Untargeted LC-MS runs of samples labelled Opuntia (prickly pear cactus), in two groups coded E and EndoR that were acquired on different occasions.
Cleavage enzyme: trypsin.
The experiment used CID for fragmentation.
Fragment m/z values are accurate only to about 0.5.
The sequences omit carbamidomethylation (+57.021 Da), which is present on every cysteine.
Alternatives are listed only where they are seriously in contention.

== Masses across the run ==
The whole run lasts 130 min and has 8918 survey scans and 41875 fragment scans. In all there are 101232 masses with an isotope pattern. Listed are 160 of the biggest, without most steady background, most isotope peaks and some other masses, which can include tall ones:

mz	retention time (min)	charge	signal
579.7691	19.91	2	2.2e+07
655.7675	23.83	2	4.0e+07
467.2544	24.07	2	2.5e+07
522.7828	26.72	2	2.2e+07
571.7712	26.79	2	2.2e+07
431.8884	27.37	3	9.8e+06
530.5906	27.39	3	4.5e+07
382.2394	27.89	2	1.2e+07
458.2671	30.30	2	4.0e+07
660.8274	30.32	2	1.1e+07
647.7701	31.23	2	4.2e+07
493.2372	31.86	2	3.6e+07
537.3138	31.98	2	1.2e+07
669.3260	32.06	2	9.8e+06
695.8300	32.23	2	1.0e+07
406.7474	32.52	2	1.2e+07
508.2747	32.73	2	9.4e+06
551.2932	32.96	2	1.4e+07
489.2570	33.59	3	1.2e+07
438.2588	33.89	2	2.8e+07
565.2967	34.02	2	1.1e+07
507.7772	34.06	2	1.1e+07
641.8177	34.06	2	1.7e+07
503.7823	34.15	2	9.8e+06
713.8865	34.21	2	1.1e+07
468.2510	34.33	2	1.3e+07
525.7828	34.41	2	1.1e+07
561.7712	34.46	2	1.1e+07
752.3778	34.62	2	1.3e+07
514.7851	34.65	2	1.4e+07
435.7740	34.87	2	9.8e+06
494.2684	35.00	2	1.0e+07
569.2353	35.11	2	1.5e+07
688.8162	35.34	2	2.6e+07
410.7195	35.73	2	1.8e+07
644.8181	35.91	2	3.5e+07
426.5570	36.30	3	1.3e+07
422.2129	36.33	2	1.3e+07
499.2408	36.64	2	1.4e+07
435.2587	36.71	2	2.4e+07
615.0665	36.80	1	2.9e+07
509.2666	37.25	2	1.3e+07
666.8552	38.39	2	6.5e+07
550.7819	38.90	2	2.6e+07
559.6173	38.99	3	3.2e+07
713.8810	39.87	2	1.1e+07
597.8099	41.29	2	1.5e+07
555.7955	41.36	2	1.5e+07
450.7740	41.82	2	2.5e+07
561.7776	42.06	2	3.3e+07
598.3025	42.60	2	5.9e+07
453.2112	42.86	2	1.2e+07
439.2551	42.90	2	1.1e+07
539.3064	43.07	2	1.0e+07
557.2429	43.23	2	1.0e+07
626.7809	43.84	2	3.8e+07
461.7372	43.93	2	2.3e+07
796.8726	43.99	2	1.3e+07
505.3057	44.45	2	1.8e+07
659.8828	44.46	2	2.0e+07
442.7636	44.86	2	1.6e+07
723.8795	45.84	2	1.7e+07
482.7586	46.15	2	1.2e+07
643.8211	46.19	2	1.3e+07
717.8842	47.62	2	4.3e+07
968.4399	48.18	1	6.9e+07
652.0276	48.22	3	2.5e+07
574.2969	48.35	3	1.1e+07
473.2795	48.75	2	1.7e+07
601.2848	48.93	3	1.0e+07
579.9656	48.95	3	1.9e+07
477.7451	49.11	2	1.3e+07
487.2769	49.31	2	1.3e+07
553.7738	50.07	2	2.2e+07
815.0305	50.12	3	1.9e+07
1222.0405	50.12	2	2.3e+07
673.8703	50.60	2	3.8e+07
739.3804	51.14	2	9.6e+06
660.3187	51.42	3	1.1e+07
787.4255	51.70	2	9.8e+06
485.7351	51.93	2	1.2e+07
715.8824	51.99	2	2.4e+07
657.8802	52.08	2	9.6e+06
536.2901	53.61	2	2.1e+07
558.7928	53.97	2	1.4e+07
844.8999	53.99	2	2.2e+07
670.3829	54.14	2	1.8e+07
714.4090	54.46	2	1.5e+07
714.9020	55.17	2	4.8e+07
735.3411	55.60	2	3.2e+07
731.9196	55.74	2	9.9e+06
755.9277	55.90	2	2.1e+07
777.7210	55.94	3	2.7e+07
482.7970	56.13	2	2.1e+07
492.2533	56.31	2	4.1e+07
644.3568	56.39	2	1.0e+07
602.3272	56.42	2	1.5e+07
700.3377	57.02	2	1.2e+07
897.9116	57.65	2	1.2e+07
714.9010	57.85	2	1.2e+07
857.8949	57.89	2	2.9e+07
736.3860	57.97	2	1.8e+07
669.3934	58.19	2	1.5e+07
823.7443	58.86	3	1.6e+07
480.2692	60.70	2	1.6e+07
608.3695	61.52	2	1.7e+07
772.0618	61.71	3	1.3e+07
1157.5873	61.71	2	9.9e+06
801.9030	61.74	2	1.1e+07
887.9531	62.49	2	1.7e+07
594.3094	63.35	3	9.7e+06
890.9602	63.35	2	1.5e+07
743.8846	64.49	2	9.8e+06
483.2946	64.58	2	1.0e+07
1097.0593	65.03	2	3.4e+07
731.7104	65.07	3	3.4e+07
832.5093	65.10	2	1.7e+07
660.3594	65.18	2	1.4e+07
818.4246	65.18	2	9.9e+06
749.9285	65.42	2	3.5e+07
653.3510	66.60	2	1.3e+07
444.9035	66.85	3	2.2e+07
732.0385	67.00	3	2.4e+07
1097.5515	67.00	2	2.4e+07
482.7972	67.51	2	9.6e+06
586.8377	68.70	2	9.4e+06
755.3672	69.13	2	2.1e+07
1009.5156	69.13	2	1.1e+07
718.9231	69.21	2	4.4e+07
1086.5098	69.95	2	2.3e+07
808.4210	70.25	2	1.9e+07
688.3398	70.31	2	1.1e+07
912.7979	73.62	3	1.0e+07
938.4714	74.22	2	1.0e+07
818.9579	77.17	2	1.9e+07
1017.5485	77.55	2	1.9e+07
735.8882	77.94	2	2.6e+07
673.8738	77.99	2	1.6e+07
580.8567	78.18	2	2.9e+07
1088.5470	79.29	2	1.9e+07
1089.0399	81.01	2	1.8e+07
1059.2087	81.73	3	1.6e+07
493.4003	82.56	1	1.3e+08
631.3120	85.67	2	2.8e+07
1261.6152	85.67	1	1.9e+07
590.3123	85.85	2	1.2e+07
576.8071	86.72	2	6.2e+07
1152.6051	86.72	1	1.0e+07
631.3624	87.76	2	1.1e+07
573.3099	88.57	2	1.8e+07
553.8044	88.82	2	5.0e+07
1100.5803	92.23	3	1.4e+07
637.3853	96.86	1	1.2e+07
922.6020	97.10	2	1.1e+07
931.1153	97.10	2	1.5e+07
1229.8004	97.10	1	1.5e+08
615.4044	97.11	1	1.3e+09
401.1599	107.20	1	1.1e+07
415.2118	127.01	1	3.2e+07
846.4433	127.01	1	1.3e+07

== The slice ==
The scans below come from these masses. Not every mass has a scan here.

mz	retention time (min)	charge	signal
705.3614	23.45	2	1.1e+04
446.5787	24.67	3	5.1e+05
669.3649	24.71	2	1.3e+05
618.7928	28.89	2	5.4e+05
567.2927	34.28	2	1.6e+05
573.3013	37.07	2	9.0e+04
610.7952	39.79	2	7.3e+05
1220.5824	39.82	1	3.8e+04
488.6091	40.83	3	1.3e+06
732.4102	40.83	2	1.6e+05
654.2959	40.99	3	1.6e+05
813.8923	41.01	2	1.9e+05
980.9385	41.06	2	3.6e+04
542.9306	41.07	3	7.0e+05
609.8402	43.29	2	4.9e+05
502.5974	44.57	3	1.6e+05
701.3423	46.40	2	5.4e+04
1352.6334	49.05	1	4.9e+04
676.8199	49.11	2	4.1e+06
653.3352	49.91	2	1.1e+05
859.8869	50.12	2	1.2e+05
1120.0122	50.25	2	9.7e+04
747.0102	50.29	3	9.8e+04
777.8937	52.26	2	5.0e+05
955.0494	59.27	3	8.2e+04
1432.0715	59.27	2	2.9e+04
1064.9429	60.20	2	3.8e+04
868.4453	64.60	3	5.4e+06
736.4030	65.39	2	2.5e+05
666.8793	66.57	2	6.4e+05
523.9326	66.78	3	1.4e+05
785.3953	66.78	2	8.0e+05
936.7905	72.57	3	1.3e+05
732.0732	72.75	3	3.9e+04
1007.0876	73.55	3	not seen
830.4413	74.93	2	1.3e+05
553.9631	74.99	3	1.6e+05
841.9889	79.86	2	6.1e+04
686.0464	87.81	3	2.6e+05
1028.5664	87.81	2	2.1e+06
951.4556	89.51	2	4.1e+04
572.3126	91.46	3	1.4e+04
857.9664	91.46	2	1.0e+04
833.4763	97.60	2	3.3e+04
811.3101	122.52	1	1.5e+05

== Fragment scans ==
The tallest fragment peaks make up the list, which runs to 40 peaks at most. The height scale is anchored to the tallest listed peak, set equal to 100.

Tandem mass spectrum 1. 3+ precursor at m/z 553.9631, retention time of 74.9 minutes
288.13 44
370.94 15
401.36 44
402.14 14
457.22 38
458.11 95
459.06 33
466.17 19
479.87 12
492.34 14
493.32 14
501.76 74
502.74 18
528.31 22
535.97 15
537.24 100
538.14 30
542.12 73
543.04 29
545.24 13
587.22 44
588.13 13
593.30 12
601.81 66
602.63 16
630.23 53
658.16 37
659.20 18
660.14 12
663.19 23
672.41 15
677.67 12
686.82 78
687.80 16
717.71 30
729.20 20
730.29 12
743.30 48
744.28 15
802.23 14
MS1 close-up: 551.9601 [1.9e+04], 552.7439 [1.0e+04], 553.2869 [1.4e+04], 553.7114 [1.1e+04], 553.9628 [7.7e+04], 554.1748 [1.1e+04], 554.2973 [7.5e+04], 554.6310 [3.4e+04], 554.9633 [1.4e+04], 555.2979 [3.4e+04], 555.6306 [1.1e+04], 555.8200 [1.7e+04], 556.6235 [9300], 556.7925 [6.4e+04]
Best match: QAVLMSATEAAEGLLR
P(correct): 99%
Peaks accounted for:
y2	288.13
y3 or b8++	401.36
b9-H2O++	457.22
y4	458.11
y4 isotope	459.06
b9++	466.17
b10++	501.76
b11-H2O++	528.31
b11++	537.24
y5	587.22
y5 isotope	588.13
b12++	601.81
b6 or b13++	630.23
y6	658.16
y6 isotope	659.20
b14-H2O++	677.67
b14++	686.82
y7	729.20
y7 isotope	730.29
b15++	743.30
b8	802.23

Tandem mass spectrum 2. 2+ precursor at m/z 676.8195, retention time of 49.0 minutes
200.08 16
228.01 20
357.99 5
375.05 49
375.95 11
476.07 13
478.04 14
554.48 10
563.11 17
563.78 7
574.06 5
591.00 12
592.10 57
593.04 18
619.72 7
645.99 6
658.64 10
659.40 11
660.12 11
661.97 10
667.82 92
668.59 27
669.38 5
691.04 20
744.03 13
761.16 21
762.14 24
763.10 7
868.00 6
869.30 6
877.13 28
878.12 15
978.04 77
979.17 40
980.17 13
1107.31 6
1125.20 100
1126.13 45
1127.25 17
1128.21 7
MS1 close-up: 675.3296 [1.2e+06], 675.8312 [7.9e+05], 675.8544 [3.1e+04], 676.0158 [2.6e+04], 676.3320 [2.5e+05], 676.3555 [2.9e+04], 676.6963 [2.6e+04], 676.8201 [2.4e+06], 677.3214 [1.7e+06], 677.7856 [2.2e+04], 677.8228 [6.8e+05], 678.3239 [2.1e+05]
Best match: NLFTDAVNTDDK
P(correct): 99%
Peaks accounted for:
a2	200.08
b2	228.01
b3-NH3	357.99
b3	375.05
b3 isotope	375.95
b4	476.07
y4	478.04
a5 or y10++	563.11
b5	591.00
y5	592.10
y5 isotope	593.04
y11++	619.72
b6	661.97
precursor-H2O++	667.82
y6	691.04
b7-NH3 or y7-H2O	744.03
b7	761.16
y7	762.14
y7 isotope	763.10
y8	877.13
y8 isotope	878.12
y9	978.04
y9 isotope	979.17
y10-H2O	1107.31
y10	1125.20
y10 isotope	1126.13

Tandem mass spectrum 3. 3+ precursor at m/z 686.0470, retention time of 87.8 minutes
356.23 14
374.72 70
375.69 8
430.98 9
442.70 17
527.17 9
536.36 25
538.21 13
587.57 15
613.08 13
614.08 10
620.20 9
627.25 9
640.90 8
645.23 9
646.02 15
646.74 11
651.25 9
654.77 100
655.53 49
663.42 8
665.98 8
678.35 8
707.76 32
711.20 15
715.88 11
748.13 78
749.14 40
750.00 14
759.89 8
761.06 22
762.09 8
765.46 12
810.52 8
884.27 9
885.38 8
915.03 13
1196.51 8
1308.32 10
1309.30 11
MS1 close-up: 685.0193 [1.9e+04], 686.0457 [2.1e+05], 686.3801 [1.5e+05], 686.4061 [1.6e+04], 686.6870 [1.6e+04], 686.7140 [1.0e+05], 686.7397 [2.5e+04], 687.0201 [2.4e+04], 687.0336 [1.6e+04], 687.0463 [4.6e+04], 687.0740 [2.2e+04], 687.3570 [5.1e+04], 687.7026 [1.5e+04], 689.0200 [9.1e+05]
Best match: NLLWVQSGSPLIPLSEFR
P(correct): 90%
Peaks accounted for:
y6++	374.72
b4	527.17
y9++	536.36
y4	538.21
y5	651.25
b12++	654.77
y13++	715.88
y6	748.13
y6 isotope	749.14
b14++	759.89
y14++	765.46
y16++	915.03

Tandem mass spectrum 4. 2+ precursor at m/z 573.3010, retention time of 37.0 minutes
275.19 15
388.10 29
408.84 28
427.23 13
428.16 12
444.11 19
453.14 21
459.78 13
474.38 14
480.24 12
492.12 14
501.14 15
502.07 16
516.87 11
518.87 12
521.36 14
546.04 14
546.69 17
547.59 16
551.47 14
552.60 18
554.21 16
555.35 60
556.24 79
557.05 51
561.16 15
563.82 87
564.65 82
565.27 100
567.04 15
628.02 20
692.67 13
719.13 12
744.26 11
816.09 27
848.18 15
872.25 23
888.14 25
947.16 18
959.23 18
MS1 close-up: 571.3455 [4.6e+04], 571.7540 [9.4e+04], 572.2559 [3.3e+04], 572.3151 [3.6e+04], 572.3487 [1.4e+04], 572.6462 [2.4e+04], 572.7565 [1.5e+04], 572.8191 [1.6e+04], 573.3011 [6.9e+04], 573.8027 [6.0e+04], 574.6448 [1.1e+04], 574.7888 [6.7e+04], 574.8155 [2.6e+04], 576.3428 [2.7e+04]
Best match: WSQNEILQK
P(correct): 99%
Peaks accounted for:
y2	275.19
y3	388.10
y8++	480.24
y4	501.14
precursor-H2O++	563.82
precursor-NH3++	565.27
b5-NH3	628.02
y6	744.26
y7	872.25
y8	959.23

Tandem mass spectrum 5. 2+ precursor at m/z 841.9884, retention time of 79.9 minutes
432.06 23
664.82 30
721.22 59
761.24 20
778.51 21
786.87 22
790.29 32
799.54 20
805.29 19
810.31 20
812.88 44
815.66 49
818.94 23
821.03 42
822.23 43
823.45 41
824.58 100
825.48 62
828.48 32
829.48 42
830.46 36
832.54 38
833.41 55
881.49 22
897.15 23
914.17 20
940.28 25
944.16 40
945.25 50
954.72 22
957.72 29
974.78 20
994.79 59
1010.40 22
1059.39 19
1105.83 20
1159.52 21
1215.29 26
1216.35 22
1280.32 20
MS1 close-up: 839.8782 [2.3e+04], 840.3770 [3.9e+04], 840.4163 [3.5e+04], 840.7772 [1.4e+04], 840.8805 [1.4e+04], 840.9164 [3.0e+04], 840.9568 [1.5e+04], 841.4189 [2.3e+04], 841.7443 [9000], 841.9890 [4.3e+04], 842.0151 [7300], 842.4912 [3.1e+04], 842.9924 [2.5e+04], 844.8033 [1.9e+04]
Best match: QLLIGTIGDQVLGLDK
P(correct): 90%
Peaks accounted for:
y4	432.06
y13++	664.82
b7-H2O or y14++	721.22
precursor-H2O++	832.54
y9	944.16
y12	1215.29
y12 isotope	1216.35

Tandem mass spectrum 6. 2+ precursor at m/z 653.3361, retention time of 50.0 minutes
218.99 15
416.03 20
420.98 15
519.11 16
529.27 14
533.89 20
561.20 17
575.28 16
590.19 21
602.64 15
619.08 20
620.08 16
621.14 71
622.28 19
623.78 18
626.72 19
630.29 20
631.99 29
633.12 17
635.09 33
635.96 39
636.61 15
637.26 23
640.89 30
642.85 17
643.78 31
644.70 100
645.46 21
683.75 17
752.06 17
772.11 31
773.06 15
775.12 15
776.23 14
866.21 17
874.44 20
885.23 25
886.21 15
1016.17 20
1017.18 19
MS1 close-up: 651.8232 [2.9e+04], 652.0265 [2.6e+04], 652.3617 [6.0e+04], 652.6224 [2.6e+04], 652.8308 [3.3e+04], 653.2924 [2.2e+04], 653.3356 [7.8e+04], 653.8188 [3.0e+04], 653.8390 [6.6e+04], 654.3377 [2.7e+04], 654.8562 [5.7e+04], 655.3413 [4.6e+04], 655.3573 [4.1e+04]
Best match: M[Oxidation]AAMIDQLQIR
P(correct): 90%
Next best: MAAM[Oxidation]IDQLQIR (prob. 5%)
Peaks accounted for, assuming the first:
b2	218.99
y3	416.03
b4	420.98
y4	529.27
b5	533.89
y6	772.11
y6 isotope	773.06
y7	885.23
y7 isotope	886.21
y8	1016.17

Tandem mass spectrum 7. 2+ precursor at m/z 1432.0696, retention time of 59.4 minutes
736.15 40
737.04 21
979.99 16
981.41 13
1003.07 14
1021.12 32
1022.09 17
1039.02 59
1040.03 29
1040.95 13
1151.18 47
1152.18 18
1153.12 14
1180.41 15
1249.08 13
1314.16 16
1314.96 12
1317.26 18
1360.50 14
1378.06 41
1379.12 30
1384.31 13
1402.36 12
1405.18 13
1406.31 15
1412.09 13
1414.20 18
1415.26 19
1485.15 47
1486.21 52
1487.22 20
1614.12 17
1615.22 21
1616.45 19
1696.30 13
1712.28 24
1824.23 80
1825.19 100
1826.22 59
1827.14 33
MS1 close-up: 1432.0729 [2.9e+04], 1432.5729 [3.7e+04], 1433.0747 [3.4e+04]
Best match: DDTGDFDSGEPLEGNYGDNEPDDYVK
P(correct): 90%
Peaks accounted for:
y6	736.15
y6 isotope	737.04
b10-H2O	1021.12
b10-H2O isotope	1022.09
b10	1039.02
b10 isotope	1040.03
y10	1151.18
y10 isotope	1152.18
y21++	1180.41
b12	1249.08
y11	1314.16
y24++	1317.26
b13	1378.06
b13 isotope	1379.12
y13	1485.15
y13 isotope	1486.21
b16	1712.28

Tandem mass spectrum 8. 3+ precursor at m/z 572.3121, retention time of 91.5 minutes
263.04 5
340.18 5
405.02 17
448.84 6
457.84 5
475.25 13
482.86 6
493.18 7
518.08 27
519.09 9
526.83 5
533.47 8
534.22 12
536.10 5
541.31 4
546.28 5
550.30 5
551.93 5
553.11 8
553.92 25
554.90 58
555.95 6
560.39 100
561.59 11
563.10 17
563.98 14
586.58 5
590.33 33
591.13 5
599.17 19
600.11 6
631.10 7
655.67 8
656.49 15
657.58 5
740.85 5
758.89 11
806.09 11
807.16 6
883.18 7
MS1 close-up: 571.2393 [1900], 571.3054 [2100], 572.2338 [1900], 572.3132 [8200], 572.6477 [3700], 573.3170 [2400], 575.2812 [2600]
Best match: VVEAALEALSTLLDDR
P(correct): 90%
Peaks accounted for:
y3	405.02
b9++	448.84
y4	518.08
y4 isotope	519.09
b12-H2O++	590.33
b12++	599.17
y5	631.10
b13++	655.67
y14++	758.89

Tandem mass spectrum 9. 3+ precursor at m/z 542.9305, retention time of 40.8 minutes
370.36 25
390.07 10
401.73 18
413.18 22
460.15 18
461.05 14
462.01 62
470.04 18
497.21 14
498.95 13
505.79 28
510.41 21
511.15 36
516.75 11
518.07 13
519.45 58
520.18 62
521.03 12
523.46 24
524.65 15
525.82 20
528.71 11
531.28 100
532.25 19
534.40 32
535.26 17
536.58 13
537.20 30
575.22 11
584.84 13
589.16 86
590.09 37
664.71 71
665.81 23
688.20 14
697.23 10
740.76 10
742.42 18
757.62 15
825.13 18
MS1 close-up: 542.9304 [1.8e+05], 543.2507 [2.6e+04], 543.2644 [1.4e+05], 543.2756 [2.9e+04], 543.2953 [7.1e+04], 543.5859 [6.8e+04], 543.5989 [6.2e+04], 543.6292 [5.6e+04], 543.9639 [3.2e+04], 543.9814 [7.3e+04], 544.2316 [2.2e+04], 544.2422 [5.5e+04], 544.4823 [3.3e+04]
Best match: VHGWETDNVEEIAK
P(correct): 90%
Peaks accounted for:
y7++	401.73
b7++	413.18
y4	460.15
b8++	470.04
b9++	520.18
precursor-H2O+++	537.20
y5	589.16
y5 isotope	590.09
y6	688.20
b13++	740.76
b7	825.13

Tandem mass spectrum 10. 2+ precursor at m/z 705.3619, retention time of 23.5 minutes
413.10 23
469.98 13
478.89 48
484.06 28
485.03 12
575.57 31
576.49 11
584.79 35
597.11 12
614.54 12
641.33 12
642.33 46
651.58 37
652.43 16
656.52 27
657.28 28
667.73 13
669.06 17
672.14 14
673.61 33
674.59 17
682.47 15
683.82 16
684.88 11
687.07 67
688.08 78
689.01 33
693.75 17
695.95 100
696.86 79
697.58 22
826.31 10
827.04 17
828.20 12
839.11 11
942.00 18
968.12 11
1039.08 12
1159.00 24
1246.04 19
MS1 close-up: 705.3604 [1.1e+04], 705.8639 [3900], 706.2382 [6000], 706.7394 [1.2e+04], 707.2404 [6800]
Best match: LEQAENQLAHTR
P(correct): 80%
Peaks accounted for:
y3	413.10
y4	484.06
y4 isotope	485.03
y10++	584.79
y5	597.11
a6	657.28
precursor-H2O++	695.95

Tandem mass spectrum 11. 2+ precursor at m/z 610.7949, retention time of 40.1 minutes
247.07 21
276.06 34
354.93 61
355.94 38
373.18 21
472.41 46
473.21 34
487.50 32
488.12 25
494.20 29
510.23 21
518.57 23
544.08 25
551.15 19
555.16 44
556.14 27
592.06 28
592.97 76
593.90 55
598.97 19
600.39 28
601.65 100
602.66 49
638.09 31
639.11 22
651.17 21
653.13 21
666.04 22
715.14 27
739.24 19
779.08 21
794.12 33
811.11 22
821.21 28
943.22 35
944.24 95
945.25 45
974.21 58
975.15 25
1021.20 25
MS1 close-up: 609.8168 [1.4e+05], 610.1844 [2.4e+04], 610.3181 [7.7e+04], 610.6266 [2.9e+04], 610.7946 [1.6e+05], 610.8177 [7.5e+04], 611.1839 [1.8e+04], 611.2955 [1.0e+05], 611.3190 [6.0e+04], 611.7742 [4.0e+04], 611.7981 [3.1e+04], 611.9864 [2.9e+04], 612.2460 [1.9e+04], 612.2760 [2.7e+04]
Best match: ALEQLDDAMSK
P(correct): 90%
Peaks accounted for:
y5++	276.06
y5	551.15
b5	555.16
precursor-H2O++	601.65
y6	666.04

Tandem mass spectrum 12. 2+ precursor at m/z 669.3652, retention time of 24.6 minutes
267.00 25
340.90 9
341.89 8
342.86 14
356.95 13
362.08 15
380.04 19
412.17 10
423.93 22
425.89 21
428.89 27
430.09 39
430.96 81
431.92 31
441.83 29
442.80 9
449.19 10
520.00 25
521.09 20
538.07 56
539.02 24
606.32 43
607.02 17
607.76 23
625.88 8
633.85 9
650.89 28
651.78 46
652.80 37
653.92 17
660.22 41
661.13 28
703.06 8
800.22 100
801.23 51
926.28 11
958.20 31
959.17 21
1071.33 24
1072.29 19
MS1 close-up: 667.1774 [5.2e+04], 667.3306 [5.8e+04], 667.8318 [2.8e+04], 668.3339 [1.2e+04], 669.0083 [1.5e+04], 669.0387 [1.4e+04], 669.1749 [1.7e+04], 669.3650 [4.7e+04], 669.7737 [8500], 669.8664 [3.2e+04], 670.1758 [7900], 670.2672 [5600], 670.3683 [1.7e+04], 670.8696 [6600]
Best match: HELSAPPPPPPAK
P(correct): 99%
Peaks accounted for:
b2	267.00
b3-H2O	362.08
b3	380.04
y4	412.17
b4-H2O	449.19
b5-H2O	520.00
b5	538.07
b5 isotope	539.02
y6	606.32
precursor-H2O++	660.22
y7	703.06
y8	800.22
y8 isotope	801.23
b9	926.28
y10	958.20
y10 isotope	959.17
y11	1071.33
y11 isotope	1072.29

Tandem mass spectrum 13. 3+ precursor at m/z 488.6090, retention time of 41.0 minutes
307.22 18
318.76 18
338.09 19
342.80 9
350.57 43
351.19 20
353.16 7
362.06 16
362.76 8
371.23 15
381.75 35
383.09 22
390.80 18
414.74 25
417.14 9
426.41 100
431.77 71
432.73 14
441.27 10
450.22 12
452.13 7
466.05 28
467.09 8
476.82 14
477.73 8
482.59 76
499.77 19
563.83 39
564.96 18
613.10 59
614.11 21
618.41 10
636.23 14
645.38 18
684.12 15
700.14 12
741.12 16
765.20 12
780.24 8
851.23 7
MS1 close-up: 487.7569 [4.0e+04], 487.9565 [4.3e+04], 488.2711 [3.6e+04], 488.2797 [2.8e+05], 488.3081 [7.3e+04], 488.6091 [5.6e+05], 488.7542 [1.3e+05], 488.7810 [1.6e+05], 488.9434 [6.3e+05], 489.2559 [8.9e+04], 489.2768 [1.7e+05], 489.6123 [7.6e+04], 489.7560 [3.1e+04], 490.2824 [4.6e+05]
Best match: RPVVIASGAFQYR
P(correct): 99%
Peaks accounted for:
y4++	307.22
b6++	318.76
y2	338.09
b7++	362.06
y6++	371.23
b8-H2O++	381.75
b8++	390.80
y7++	414.74
b9-H2O++	417.14
b9++	426.41
y8++	450.22
b4	452.13
y3	466.05
y3 isotope	467.09
precursor-H2O+++	482.59
b10++	499.77
b11++	563.83
y4	613.10
y4 isotope	614.11
b6	636.23
b12++ or y12-H2O++	645.38
y5	684.12
y6	741.12
b8	780.24
b9	851.23

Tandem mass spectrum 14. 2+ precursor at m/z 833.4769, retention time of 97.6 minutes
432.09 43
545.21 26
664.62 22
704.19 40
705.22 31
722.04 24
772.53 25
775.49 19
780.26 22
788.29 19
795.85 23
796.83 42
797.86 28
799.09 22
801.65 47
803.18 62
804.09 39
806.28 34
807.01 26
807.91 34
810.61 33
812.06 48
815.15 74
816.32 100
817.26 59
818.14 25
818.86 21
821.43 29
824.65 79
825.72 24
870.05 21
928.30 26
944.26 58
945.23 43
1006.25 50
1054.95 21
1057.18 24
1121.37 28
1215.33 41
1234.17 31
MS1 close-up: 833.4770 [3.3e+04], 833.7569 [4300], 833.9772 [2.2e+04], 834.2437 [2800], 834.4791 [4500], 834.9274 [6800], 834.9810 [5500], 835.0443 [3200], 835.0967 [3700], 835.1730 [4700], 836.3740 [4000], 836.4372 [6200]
Against scan 5, this peptide measures about 17.02 Da lighter. Shared peaks include that scan's y4, y9, y12 and y13++.
Best match: [Gln->pyro-Glu]-QLLIGTIGDQVLGLDK
P(correct): 90%
Peaks accounted for:
y4	432.09
y5	545.21
y13++	664.62
b7-H2O	704.19
b7	722.04
precursor-H2O++	824.65
y9	944.26
y9 isotope	945.23
y10	1057.18
b11	1121.37
y12	1215.33

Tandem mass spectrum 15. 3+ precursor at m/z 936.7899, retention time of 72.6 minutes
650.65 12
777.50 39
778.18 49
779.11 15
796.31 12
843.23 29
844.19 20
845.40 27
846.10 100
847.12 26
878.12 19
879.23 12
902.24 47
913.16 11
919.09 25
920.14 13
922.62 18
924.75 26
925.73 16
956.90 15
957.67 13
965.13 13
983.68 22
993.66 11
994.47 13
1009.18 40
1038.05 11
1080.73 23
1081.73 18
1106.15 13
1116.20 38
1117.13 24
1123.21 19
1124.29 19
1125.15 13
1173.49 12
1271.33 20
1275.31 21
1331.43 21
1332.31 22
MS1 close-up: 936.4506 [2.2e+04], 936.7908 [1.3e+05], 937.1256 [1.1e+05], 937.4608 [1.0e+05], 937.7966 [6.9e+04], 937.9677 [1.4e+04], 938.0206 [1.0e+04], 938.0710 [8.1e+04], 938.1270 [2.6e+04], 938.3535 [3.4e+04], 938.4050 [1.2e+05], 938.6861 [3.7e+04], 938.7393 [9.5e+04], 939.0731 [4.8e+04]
Best match: VGQAIDSNDLNTASSVLGTSTDTDWIK
P(correct): 60%
Peaks accounted for:
b16-H2O++ or y6	777.50
b17++	843.23
y7	878.12
y7 isotope	879.23
b19++	922.62
b20-H2O++	956.90
y8	965.13
y10	1123.21
b25++	1275.31
b26++	1331.43

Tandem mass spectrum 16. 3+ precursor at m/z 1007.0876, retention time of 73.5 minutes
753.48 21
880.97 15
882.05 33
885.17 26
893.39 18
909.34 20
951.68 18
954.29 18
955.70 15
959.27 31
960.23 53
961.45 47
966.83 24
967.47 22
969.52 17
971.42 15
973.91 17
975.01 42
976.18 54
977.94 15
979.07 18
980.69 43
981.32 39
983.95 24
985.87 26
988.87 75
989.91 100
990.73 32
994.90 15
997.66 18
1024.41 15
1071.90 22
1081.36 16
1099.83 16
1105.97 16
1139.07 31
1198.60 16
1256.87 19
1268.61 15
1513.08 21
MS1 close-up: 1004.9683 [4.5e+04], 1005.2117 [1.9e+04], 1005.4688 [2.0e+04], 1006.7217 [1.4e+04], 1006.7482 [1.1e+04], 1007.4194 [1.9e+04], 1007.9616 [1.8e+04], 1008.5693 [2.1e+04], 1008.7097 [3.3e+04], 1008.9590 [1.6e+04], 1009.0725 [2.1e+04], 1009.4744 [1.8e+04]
Best match: EDLAALEKDYEEVGAEGVEGEDDDEEY with an M+1 precursor
P(correct): 60%
Peaks accounted for:
b13++	753.48
b16++	882.05
b18++	960.23
y8	971.42
b9	985.87
y20++	1139.07
y11	1256.87

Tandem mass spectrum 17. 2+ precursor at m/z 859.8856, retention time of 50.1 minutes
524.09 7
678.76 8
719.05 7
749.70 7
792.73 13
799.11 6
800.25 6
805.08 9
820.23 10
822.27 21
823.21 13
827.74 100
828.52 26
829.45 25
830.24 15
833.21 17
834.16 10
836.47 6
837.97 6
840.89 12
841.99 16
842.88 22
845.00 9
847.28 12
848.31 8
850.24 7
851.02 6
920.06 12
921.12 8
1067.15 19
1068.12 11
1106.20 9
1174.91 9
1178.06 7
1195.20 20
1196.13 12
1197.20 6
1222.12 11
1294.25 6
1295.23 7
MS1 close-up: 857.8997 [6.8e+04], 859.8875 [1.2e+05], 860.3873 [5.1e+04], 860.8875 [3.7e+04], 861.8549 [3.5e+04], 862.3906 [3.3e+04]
Best match: GYGFVQFDNEESAQK
P(correct): 90%
Peaks accounted for:
b5	524.09
y13++	749.70
b7	799.11
y7	805.08
y14-H2O++	822.27
y8	920.06
y8 isotope	921.12
y9	1067.15
y9 isotope	1068.12
y10	1195.20
y10 isotope	1196.13
y11	1294.25

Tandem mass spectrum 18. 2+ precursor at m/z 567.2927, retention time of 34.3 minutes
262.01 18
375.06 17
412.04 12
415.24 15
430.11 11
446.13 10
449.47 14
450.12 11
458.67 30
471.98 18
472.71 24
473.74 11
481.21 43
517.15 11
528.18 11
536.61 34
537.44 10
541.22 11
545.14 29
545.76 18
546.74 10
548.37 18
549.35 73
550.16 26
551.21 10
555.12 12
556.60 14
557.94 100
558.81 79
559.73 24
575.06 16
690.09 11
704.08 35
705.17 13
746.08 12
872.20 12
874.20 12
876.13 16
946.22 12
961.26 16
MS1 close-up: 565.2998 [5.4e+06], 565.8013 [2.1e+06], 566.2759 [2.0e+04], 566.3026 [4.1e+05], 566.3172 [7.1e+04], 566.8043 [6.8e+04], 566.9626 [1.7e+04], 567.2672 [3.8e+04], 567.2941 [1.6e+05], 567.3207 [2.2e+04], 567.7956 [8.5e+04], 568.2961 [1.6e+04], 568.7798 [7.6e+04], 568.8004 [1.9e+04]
Best match: ATSGLEEAISR
P(correct): 99%
Peaks accounted for:
y2	262.01
y3	375.06
b5-H2O	412.04
b5	430.11
y4	446.13
y9++	481.21
precursor-H2O++	557.94
y5	575.06
y6	704.08
y6 isotope	705.17
b9	872.20
y8	874.20
y9	961.26

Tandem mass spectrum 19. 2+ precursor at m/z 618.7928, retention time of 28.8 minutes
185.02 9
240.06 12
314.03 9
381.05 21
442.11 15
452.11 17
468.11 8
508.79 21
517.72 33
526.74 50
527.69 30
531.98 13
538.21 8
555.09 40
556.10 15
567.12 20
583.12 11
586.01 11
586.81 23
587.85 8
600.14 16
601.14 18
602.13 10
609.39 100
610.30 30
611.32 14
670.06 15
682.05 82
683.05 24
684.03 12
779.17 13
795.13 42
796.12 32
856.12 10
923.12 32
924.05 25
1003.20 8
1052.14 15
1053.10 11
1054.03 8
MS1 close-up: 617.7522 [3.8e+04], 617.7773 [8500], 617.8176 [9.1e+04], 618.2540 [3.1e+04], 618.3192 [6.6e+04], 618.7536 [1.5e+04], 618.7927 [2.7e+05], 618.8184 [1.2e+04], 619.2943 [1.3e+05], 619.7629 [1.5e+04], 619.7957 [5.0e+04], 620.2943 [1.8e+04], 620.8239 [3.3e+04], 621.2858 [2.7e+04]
Against scan 11, this peptide measures about 16.00 Da heavier. Recurring here: scan 11's b5. Moved by the same mass: that scan's y5 to 567.12, y6 to 682.05.
Best match: ALEQLDDAM[Oxidation]SK
P(correct): 99%
Peaks accounted for:
b2	185.02
b3	314.03
y3	381.05
b4	442.11
y4	452.11
y9-H2O++	517.72
y9++	526.74
b5-NH3	538.21
b5	555.09
b5 isotope	556.10
y5	567.12
y10++	583.12
precursor-H2O++	609.39
b6	670.06
y6	682.05
y6 isotope	683.05
y7	795.13
b8	856.12
y8	923.12
b9	1003.20
y9	1052.14
y9 isotope	1053.10

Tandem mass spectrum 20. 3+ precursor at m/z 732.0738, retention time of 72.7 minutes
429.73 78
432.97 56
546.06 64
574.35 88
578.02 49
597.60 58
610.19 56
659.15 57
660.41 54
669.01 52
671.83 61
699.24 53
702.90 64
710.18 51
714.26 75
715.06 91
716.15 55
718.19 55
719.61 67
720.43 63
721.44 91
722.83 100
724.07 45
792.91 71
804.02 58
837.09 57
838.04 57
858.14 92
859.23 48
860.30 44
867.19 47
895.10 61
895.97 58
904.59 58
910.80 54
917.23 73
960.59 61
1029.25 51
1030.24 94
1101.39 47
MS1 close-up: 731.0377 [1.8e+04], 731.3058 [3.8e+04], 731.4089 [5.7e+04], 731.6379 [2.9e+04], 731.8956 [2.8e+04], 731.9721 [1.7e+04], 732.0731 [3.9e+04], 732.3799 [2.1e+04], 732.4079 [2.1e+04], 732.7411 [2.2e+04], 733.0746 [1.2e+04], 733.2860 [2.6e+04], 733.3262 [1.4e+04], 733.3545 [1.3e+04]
Best match: IAAGLIAGGIGATVGNPADVAMVR
P(correct): 60%
Peaks accounted for:
b7	610.19
b16++	669.01
y17++	792.91
y8	858.14
y8 isotope	859.23
y10	1029.25

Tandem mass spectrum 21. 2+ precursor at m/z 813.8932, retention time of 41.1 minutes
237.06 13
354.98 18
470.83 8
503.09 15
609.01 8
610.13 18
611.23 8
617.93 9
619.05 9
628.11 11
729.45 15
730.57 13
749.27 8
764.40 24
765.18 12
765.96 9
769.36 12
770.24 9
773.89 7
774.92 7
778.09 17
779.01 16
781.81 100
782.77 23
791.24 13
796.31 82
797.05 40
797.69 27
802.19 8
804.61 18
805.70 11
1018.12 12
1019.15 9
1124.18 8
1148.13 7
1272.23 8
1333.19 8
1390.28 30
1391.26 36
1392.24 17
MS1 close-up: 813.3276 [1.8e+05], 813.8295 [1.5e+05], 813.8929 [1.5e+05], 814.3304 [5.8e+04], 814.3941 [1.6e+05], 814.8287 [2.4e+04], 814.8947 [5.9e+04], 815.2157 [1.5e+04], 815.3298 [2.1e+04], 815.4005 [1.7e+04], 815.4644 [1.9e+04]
Best match: VHGWETDNVEEIAK
P(correct): 90%
Peaks accounted for:
b2	237.06
b5	609.01
y13++	764.40
a7	797.05
y7	802.19
precursor-H2O++	804.61
y9	1018.12
y9 isotope	1019.15
y11	1333.19
y12	1390.28
b12-H2O	1391.26
b12-H2O isotope	1392.24

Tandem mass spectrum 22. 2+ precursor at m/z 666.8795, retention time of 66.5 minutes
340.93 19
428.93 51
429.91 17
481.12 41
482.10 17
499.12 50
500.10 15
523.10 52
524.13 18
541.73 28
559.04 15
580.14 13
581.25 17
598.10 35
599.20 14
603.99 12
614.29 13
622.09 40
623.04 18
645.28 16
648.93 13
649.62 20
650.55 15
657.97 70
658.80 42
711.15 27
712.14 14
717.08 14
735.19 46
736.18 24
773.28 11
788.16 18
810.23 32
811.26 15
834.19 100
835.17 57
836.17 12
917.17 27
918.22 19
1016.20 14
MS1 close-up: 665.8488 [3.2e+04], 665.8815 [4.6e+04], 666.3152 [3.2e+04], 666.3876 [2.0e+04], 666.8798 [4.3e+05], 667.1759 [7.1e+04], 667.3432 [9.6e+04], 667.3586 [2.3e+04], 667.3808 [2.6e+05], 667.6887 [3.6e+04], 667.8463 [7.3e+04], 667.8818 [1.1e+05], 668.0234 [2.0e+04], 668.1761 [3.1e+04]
Best match: GINTLVLVNDFK
P(correct): 90%
Peaks accounted for:
b5-H2O	481.12
b5	499.12
b5 isotope	500.10
y4	523.10
y4 isotope	524.13
b6-H2O	580.14
b6	598.10
b6 isotope	599.20
y5	622.09
y5 isotope	623.04
precursor-H2O++	657.97
b7	711.15
b7 isotope	712.14
y6-H2O	717.08
y6	735.19
y6 isotope	736.18
b8	810.23
b8 isotope	811.26
y7	834.19
y7 isotope	835.17

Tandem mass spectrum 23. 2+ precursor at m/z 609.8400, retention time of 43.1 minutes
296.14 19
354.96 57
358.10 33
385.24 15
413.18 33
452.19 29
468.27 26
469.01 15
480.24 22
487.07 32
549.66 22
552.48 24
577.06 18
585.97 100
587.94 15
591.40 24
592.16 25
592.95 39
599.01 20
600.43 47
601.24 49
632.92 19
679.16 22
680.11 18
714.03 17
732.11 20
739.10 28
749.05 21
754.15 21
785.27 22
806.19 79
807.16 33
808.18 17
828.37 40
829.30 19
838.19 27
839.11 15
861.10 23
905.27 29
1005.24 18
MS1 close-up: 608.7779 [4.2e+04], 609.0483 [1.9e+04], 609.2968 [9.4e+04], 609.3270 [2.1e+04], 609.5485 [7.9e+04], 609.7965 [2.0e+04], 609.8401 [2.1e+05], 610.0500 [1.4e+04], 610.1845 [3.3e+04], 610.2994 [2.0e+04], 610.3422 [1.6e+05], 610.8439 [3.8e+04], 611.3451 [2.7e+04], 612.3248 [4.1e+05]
Best match: LTVVGYVEPNK
P(correct): 99%
Peaks accounted for:
b3-H2O	296.14
y3	358.10
a4	385.24
b4	413.18
b5-H2O	452.19
y4-H2O	469.01
y4	487.07
y5	585.97
precursor-H2O++	600.43
b7 or y6-NH3	732.11
y6	749.05
y7	806.19
y7 isotope	807.16
b8	861.10
y8	905.27

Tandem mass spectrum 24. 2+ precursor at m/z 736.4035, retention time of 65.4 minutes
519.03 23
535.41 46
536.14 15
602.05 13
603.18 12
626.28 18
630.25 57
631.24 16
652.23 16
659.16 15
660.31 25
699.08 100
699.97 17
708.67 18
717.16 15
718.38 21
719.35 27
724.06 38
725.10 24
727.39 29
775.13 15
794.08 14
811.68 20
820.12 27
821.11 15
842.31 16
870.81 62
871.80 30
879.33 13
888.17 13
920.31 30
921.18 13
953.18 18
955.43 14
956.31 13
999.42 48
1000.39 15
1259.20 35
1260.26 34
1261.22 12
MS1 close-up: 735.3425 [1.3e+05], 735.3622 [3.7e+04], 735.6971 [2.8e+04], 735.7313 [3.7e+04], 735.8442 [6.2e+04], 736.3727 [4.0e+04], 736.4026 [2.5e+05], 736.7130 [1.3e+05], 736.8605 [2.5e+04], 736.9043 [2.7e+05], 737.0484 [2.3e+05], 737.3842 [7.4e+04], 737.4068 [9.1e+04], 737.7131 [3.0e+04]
Best match: not identified

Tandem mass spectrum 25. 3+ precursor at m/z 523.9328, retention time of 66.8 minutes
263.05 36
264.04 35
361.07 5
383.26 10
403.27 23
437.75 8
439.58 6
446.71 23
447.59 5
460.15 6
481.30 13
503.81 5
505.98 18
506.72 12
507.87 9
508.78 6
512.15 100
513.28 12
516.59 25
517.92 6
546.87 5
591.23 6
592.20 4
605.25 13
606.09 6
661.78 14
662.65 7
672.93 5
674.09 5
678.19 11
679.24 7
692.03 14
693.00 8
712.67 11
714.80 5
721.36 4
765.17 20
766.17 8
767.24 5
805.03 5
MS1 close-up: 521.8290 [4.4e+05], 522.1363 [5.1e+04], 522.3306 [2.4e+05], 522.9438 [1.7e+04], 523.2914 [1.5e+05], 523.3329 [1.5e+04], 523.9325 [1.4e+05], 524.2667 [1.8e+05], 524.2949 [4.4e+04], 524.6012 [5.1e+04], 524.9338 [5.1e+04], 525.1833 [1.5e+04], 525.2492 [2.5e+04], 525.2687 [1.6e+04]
Best match: QFSAEEISSMVLTK
P(correct): 99%
Peaks accounted for:
y3	361.07
y7++	383.26
b7++	403.27
b8-H2O++	437.75
y8++	439.58
b8++	446.71
y4	460.15
b9-H2O++	481.30
precursor-H2O+++	517.92
y5	591.23
b11++	605.25
b12++	661.78
y6	678.19
b6	692.03
b6 isotope	693.00
y13++	721.36
y7	765.17
y7 isotope	766.17
b7	805.03

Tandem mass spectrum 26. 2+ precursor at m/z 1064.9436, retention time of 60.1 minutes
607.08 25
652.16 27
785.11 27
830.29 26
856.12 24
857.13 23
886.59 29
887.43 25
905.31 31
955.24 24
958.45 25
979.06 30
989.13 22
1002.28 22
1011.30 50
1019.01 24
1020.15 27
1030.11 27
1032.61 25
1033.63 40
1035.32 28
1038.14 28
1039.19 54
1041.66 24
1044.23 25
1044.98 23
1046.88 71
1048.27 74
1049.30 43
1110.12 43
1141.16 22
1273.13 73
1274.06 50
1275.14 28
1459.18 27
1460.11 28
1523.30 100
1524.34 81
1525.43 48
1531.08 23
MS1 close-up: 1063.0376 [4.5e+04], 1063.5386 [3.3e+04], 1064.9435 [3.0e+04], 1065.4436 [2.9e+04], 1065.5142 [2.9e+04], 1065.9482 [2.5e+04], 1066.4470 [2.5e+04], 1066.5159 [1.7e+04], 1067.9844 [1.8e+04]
Best match: EEVIQAWYMDDSDEDQR
P(correct): 90%
Peaks accounted for:
b6-H2O	652.16
b7	856.12
y14++	886.59
y8	979.06
b8-NH3	1002.28
b8	1019.01
y9	1110.12
y10	1273.13
y10 isotope	1274.06
y11	1459.18
y11 isotope	1460.11

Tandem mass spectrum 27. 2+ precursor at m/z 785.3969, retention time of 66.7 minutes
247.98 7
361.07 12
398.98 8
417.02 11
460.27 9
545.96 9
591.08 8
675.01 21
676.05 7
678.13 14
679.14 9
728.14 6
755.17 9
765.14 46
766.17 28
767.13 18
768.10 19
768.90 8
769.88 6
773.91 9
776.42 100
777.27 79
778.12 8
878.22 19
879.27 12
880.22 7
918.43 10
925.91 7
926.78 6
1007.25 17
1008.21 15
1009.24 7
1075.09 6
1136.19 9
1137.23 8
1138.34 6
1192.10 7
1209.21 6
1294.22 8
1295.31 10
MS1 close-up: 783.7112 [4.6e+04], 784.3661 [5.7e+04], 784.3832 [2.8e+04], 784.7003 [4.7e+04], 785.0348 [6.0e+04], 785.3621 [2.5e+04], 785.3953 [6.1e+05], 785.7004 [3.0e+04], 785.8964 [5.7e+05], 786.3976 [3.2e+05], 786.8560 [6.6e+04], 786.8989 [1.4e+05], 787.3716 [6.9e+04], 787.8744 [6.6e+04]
Same neutral mass as scan 25, at another charge and at about the same time. The peaks in common include scan 25's y3, y5, y6 and y7.
Best match: QFSAEEISSMVLTK
P(correct): 99%
Peaks accounted for:
y3	361.07
b4-NH3	417.02
b5-NH3	545.96
y5	591.08
b6-NH3	675.01
b6-NH3 isotope	676.05
y6	678.13
y7	765.14
y7 isotope	766.17
precursor-H2O++	776.42
y8	878.22
y8 isotope	879.27
y9	1007.25
y10	1136.19
y10 isotope	1137.23
b11	1209.21

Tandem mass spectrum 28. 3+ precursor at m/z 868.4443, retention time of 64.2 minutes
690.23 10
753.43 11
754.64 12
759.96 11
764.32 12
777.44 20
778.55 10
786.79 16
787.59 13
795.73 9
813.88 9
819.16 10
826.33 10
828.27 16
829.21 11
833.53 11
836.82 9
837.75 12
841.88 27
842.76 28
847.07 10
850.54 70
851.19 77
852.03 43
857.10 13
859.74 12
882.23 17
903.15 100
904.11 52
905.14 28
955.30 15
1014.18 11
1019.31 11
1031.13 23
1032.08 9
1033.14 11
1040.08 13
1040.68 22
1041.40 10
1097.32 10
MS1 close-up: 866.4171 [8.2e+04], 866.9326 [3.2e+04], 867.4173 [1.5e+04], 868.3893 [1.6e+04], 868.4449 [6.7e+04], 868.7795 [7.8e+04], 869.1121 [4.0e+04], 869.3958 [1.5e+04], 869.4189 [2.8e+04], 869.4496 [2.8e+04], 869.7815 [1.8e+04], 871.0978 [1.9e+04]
Best match: SKPETGEVIGVFQSLQPSDTDLGAK
P(correct): 60%
Peaks accounted for:
b15++	786.79
b8	828.27
b8 isotope	829.21
b16++	851.19
y9	903.15
y9 isotope	904.11
y10 or y20++	1031.13
b11	1097.32

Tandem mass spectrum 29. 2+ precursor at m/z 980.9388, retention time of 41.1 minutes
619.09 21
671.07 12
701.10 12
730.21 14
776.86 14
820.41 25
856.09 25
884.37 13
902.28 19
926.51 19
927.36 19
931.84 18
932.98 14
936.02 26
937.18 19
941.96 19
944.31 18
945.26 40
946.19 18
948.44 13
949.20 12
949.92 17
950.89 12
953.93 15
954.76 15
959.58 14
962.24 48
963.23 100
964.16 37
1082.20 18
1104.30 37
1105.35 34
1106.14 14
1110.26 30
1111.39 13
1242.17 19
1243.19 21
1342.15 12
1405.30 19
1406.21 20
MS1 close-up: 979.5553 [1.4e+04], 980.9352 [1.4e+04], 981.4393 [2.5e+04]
Best match: GTYSFYCTPHQGAGMVGK
P(correct): 90%
Peaks accounted for:
y7	619.09
b6-H2O	701.10
y14++	776.86
y9	884.37
b8-H2O	962.24
y11	1082.20
y12	1242.17
b11	1342.15
y13	1405.30
y13 isotope	1406.21

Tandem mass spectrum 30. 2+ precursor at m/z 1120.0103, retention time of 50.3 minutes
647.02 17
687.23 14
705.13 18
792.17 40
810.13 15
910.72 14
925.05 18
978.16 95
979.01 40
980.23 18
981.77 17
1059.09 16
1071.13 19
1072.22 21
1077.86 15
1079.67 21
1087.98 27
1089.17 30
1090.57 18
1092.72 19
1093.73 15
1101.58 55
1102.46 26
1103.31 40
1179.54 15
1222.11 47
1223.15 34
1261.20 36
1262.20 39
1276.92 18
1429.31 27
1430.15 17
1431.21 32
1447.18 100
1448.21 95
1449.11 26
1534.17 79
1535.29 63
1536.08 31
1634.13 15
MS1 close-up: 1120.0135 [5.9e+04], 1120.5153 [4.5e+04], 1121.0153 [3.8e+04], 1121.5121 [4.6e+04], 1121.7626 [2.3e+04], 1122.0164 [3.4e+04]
Best match: LYISEVSPDQEPAYDGADNR
P(correct): 90%
Peaks accounted for:
y6	647.02
b6-H2O	687.23
b6	705.13
b7	792.17
y7	810.13
y17++	925.05
y9	978.16
y9 isotope	979.01
y18++	981.77
b11	1261.20
b13	1429.31
b13 isotope	1430.15
y13	1447.18
y13 isotope	1448.21
y14	1534.17
y14 isotope	1535.29

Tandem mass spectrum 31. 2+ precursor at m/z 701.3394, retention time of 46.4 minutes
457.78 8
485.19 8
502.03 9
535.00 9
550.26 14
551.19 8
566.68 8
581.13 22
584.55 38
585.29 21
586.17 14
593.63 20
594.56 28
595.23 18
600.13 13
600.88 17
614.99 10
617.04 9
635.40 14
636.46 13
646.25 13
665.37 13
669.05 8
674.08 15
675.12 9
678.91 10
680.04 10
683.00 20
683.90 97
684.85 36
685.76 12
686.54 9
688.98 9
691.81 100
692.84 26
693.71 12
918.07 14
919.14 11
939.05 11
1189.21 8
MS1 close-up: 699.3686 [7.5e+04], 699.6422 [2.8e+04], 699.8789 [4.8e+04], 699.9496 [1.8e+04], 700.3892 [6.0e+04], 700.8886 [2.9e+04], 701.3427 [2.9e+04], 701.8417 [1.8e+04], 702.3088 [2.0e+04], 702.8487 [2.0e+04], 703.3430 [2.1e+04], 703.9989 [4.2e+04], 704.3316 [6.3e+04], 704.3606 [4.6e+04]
Best match: not identified

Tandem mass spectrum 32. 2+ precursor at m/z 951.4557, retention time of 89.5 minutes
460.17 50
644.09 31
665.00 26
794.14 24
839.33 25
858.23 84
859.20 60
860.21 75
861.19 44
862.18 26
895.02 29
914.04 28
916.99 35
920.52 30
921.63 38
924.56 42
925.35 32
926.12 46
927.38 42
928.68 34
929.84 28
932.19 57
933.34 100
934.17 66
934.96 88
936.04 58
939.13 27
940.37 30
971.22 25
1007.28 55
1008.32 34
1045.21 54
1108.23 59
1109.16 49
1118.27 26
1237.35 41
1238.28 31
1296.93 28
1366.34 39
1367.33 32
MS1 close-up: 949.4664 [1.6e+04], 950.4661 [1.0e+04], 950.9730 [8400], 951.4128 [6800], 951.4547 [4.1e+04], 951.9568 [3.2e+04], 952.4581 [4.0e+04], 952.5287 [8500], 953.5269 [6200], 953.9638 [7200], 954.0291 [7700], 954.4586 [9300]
Best match: FSDDAEETFSEALSLLK
P(correct): 90%
Peaks accounted for:
y4	460.17
y6	644.09
b6	665.00
b7	794.14
y8	860.21
y8 isotope	861.19
b8	895.02
y9	1007.28
y9 isotope	1008.32
y10	1108.23
y10 isotope	1109.16
y11	1237.35
y11 isotope	1238.28
y12	1366.34
y12 isotope	1367.33

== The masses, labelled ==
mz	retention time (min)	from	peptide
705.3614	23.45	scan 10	LEQAENQLAHTR (uncertain)
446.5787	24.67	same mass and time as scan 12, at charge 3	HELSAPPPPPPAK
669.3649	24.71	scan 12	HELSAPPPPPPAK
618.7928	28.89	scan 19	ALEQLDDAM[Oxidation]SK
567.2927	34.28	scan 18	ATSGLEEAISR
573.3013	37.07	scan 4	WSQNEILQK
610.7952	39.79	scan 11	ALEQLDDAMSK
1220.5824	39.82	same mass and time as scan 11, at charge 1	ALEQLDDAMSK
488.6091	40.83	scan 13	RPVVIASGAFQYR
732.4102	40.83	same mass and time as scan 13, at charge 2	RPVVIASGAFQYR
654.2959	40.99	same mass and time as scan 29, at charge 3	GTYSFYCTPHQGAGMVGK
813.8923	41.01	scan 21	VHGWETDNVEEIAK
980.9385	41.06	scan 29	GTYSFYCTPHQGAGMVGK
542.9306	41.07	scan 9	VHGWETDNVEEIAK
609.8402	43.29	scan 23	LTVVGYVEPNK
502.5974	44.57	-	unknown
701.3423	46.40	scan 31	unknown
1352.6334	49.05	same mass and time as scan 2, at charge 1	NLFTDAVNTDDK
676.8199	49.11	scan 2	NLFTDAVNTDDK
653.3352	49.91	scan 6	M[Oxidation]AAMIDQLQIR (site uncertain)
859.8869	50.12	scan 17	GYGFVQFDNEESAQK
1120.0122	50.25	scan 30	LYISEVSPDQEPAYDGADNR
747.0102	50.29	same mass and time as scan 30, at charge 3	LYISEVSPDQEPAYDGADNR
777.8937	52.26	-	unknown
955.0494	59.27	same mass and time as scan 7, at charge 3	DDTGDFDSGEPLEGNYGDNEPDDYVK
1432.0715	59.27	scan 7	DDTGDFDSGEPLEGNYGDNEPDDYVK
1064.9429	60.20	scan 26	EEVIQAWYMDDSDEDQR
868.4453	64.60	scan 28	SKPETGEVIGVFQSLQPSDTDLGAK (uncertain)
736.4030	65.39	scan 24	unknown
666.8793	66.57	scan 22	GINTLVLVNDFK
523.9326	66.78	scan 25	QFSAEEISSMVLTK
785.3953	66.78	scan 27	QFSAEEISSMVLTK
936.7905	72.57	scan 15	VGQAIDSNDLNTASSVLGTSTDTDWIK (uncertain)
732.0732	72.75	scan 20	IAAGLIAGGIGATVGNPADVAMVR (uncertain)
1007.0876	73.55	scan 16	EDLAALEKDYEEVGAEGVEGEDDDEEY with an M+1 precursor (uncertain)
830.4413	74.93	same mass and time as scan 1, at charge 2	QAVLMSATEAAEGLLR
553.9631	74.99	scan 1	QAVLMSATEAAEGLLR
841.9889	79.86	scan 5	QLLIGTIGDQVLGLDK
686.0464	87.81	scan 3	NLLWVQSGSPLIPLSEFR
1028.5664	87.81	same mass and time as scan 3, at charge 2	NLLWVQSGSPLIPLSEFR
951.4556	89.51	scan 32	FSDDAEETFSEALSLLK
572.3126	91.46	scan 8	VVEAALEALSTLLDDR
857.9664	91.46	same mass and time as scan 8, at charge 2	VVEAALEALSTLLDDR
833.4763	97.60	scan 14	[Gln->pyro-Glu]-QLLIGTIGDQVLGLDK
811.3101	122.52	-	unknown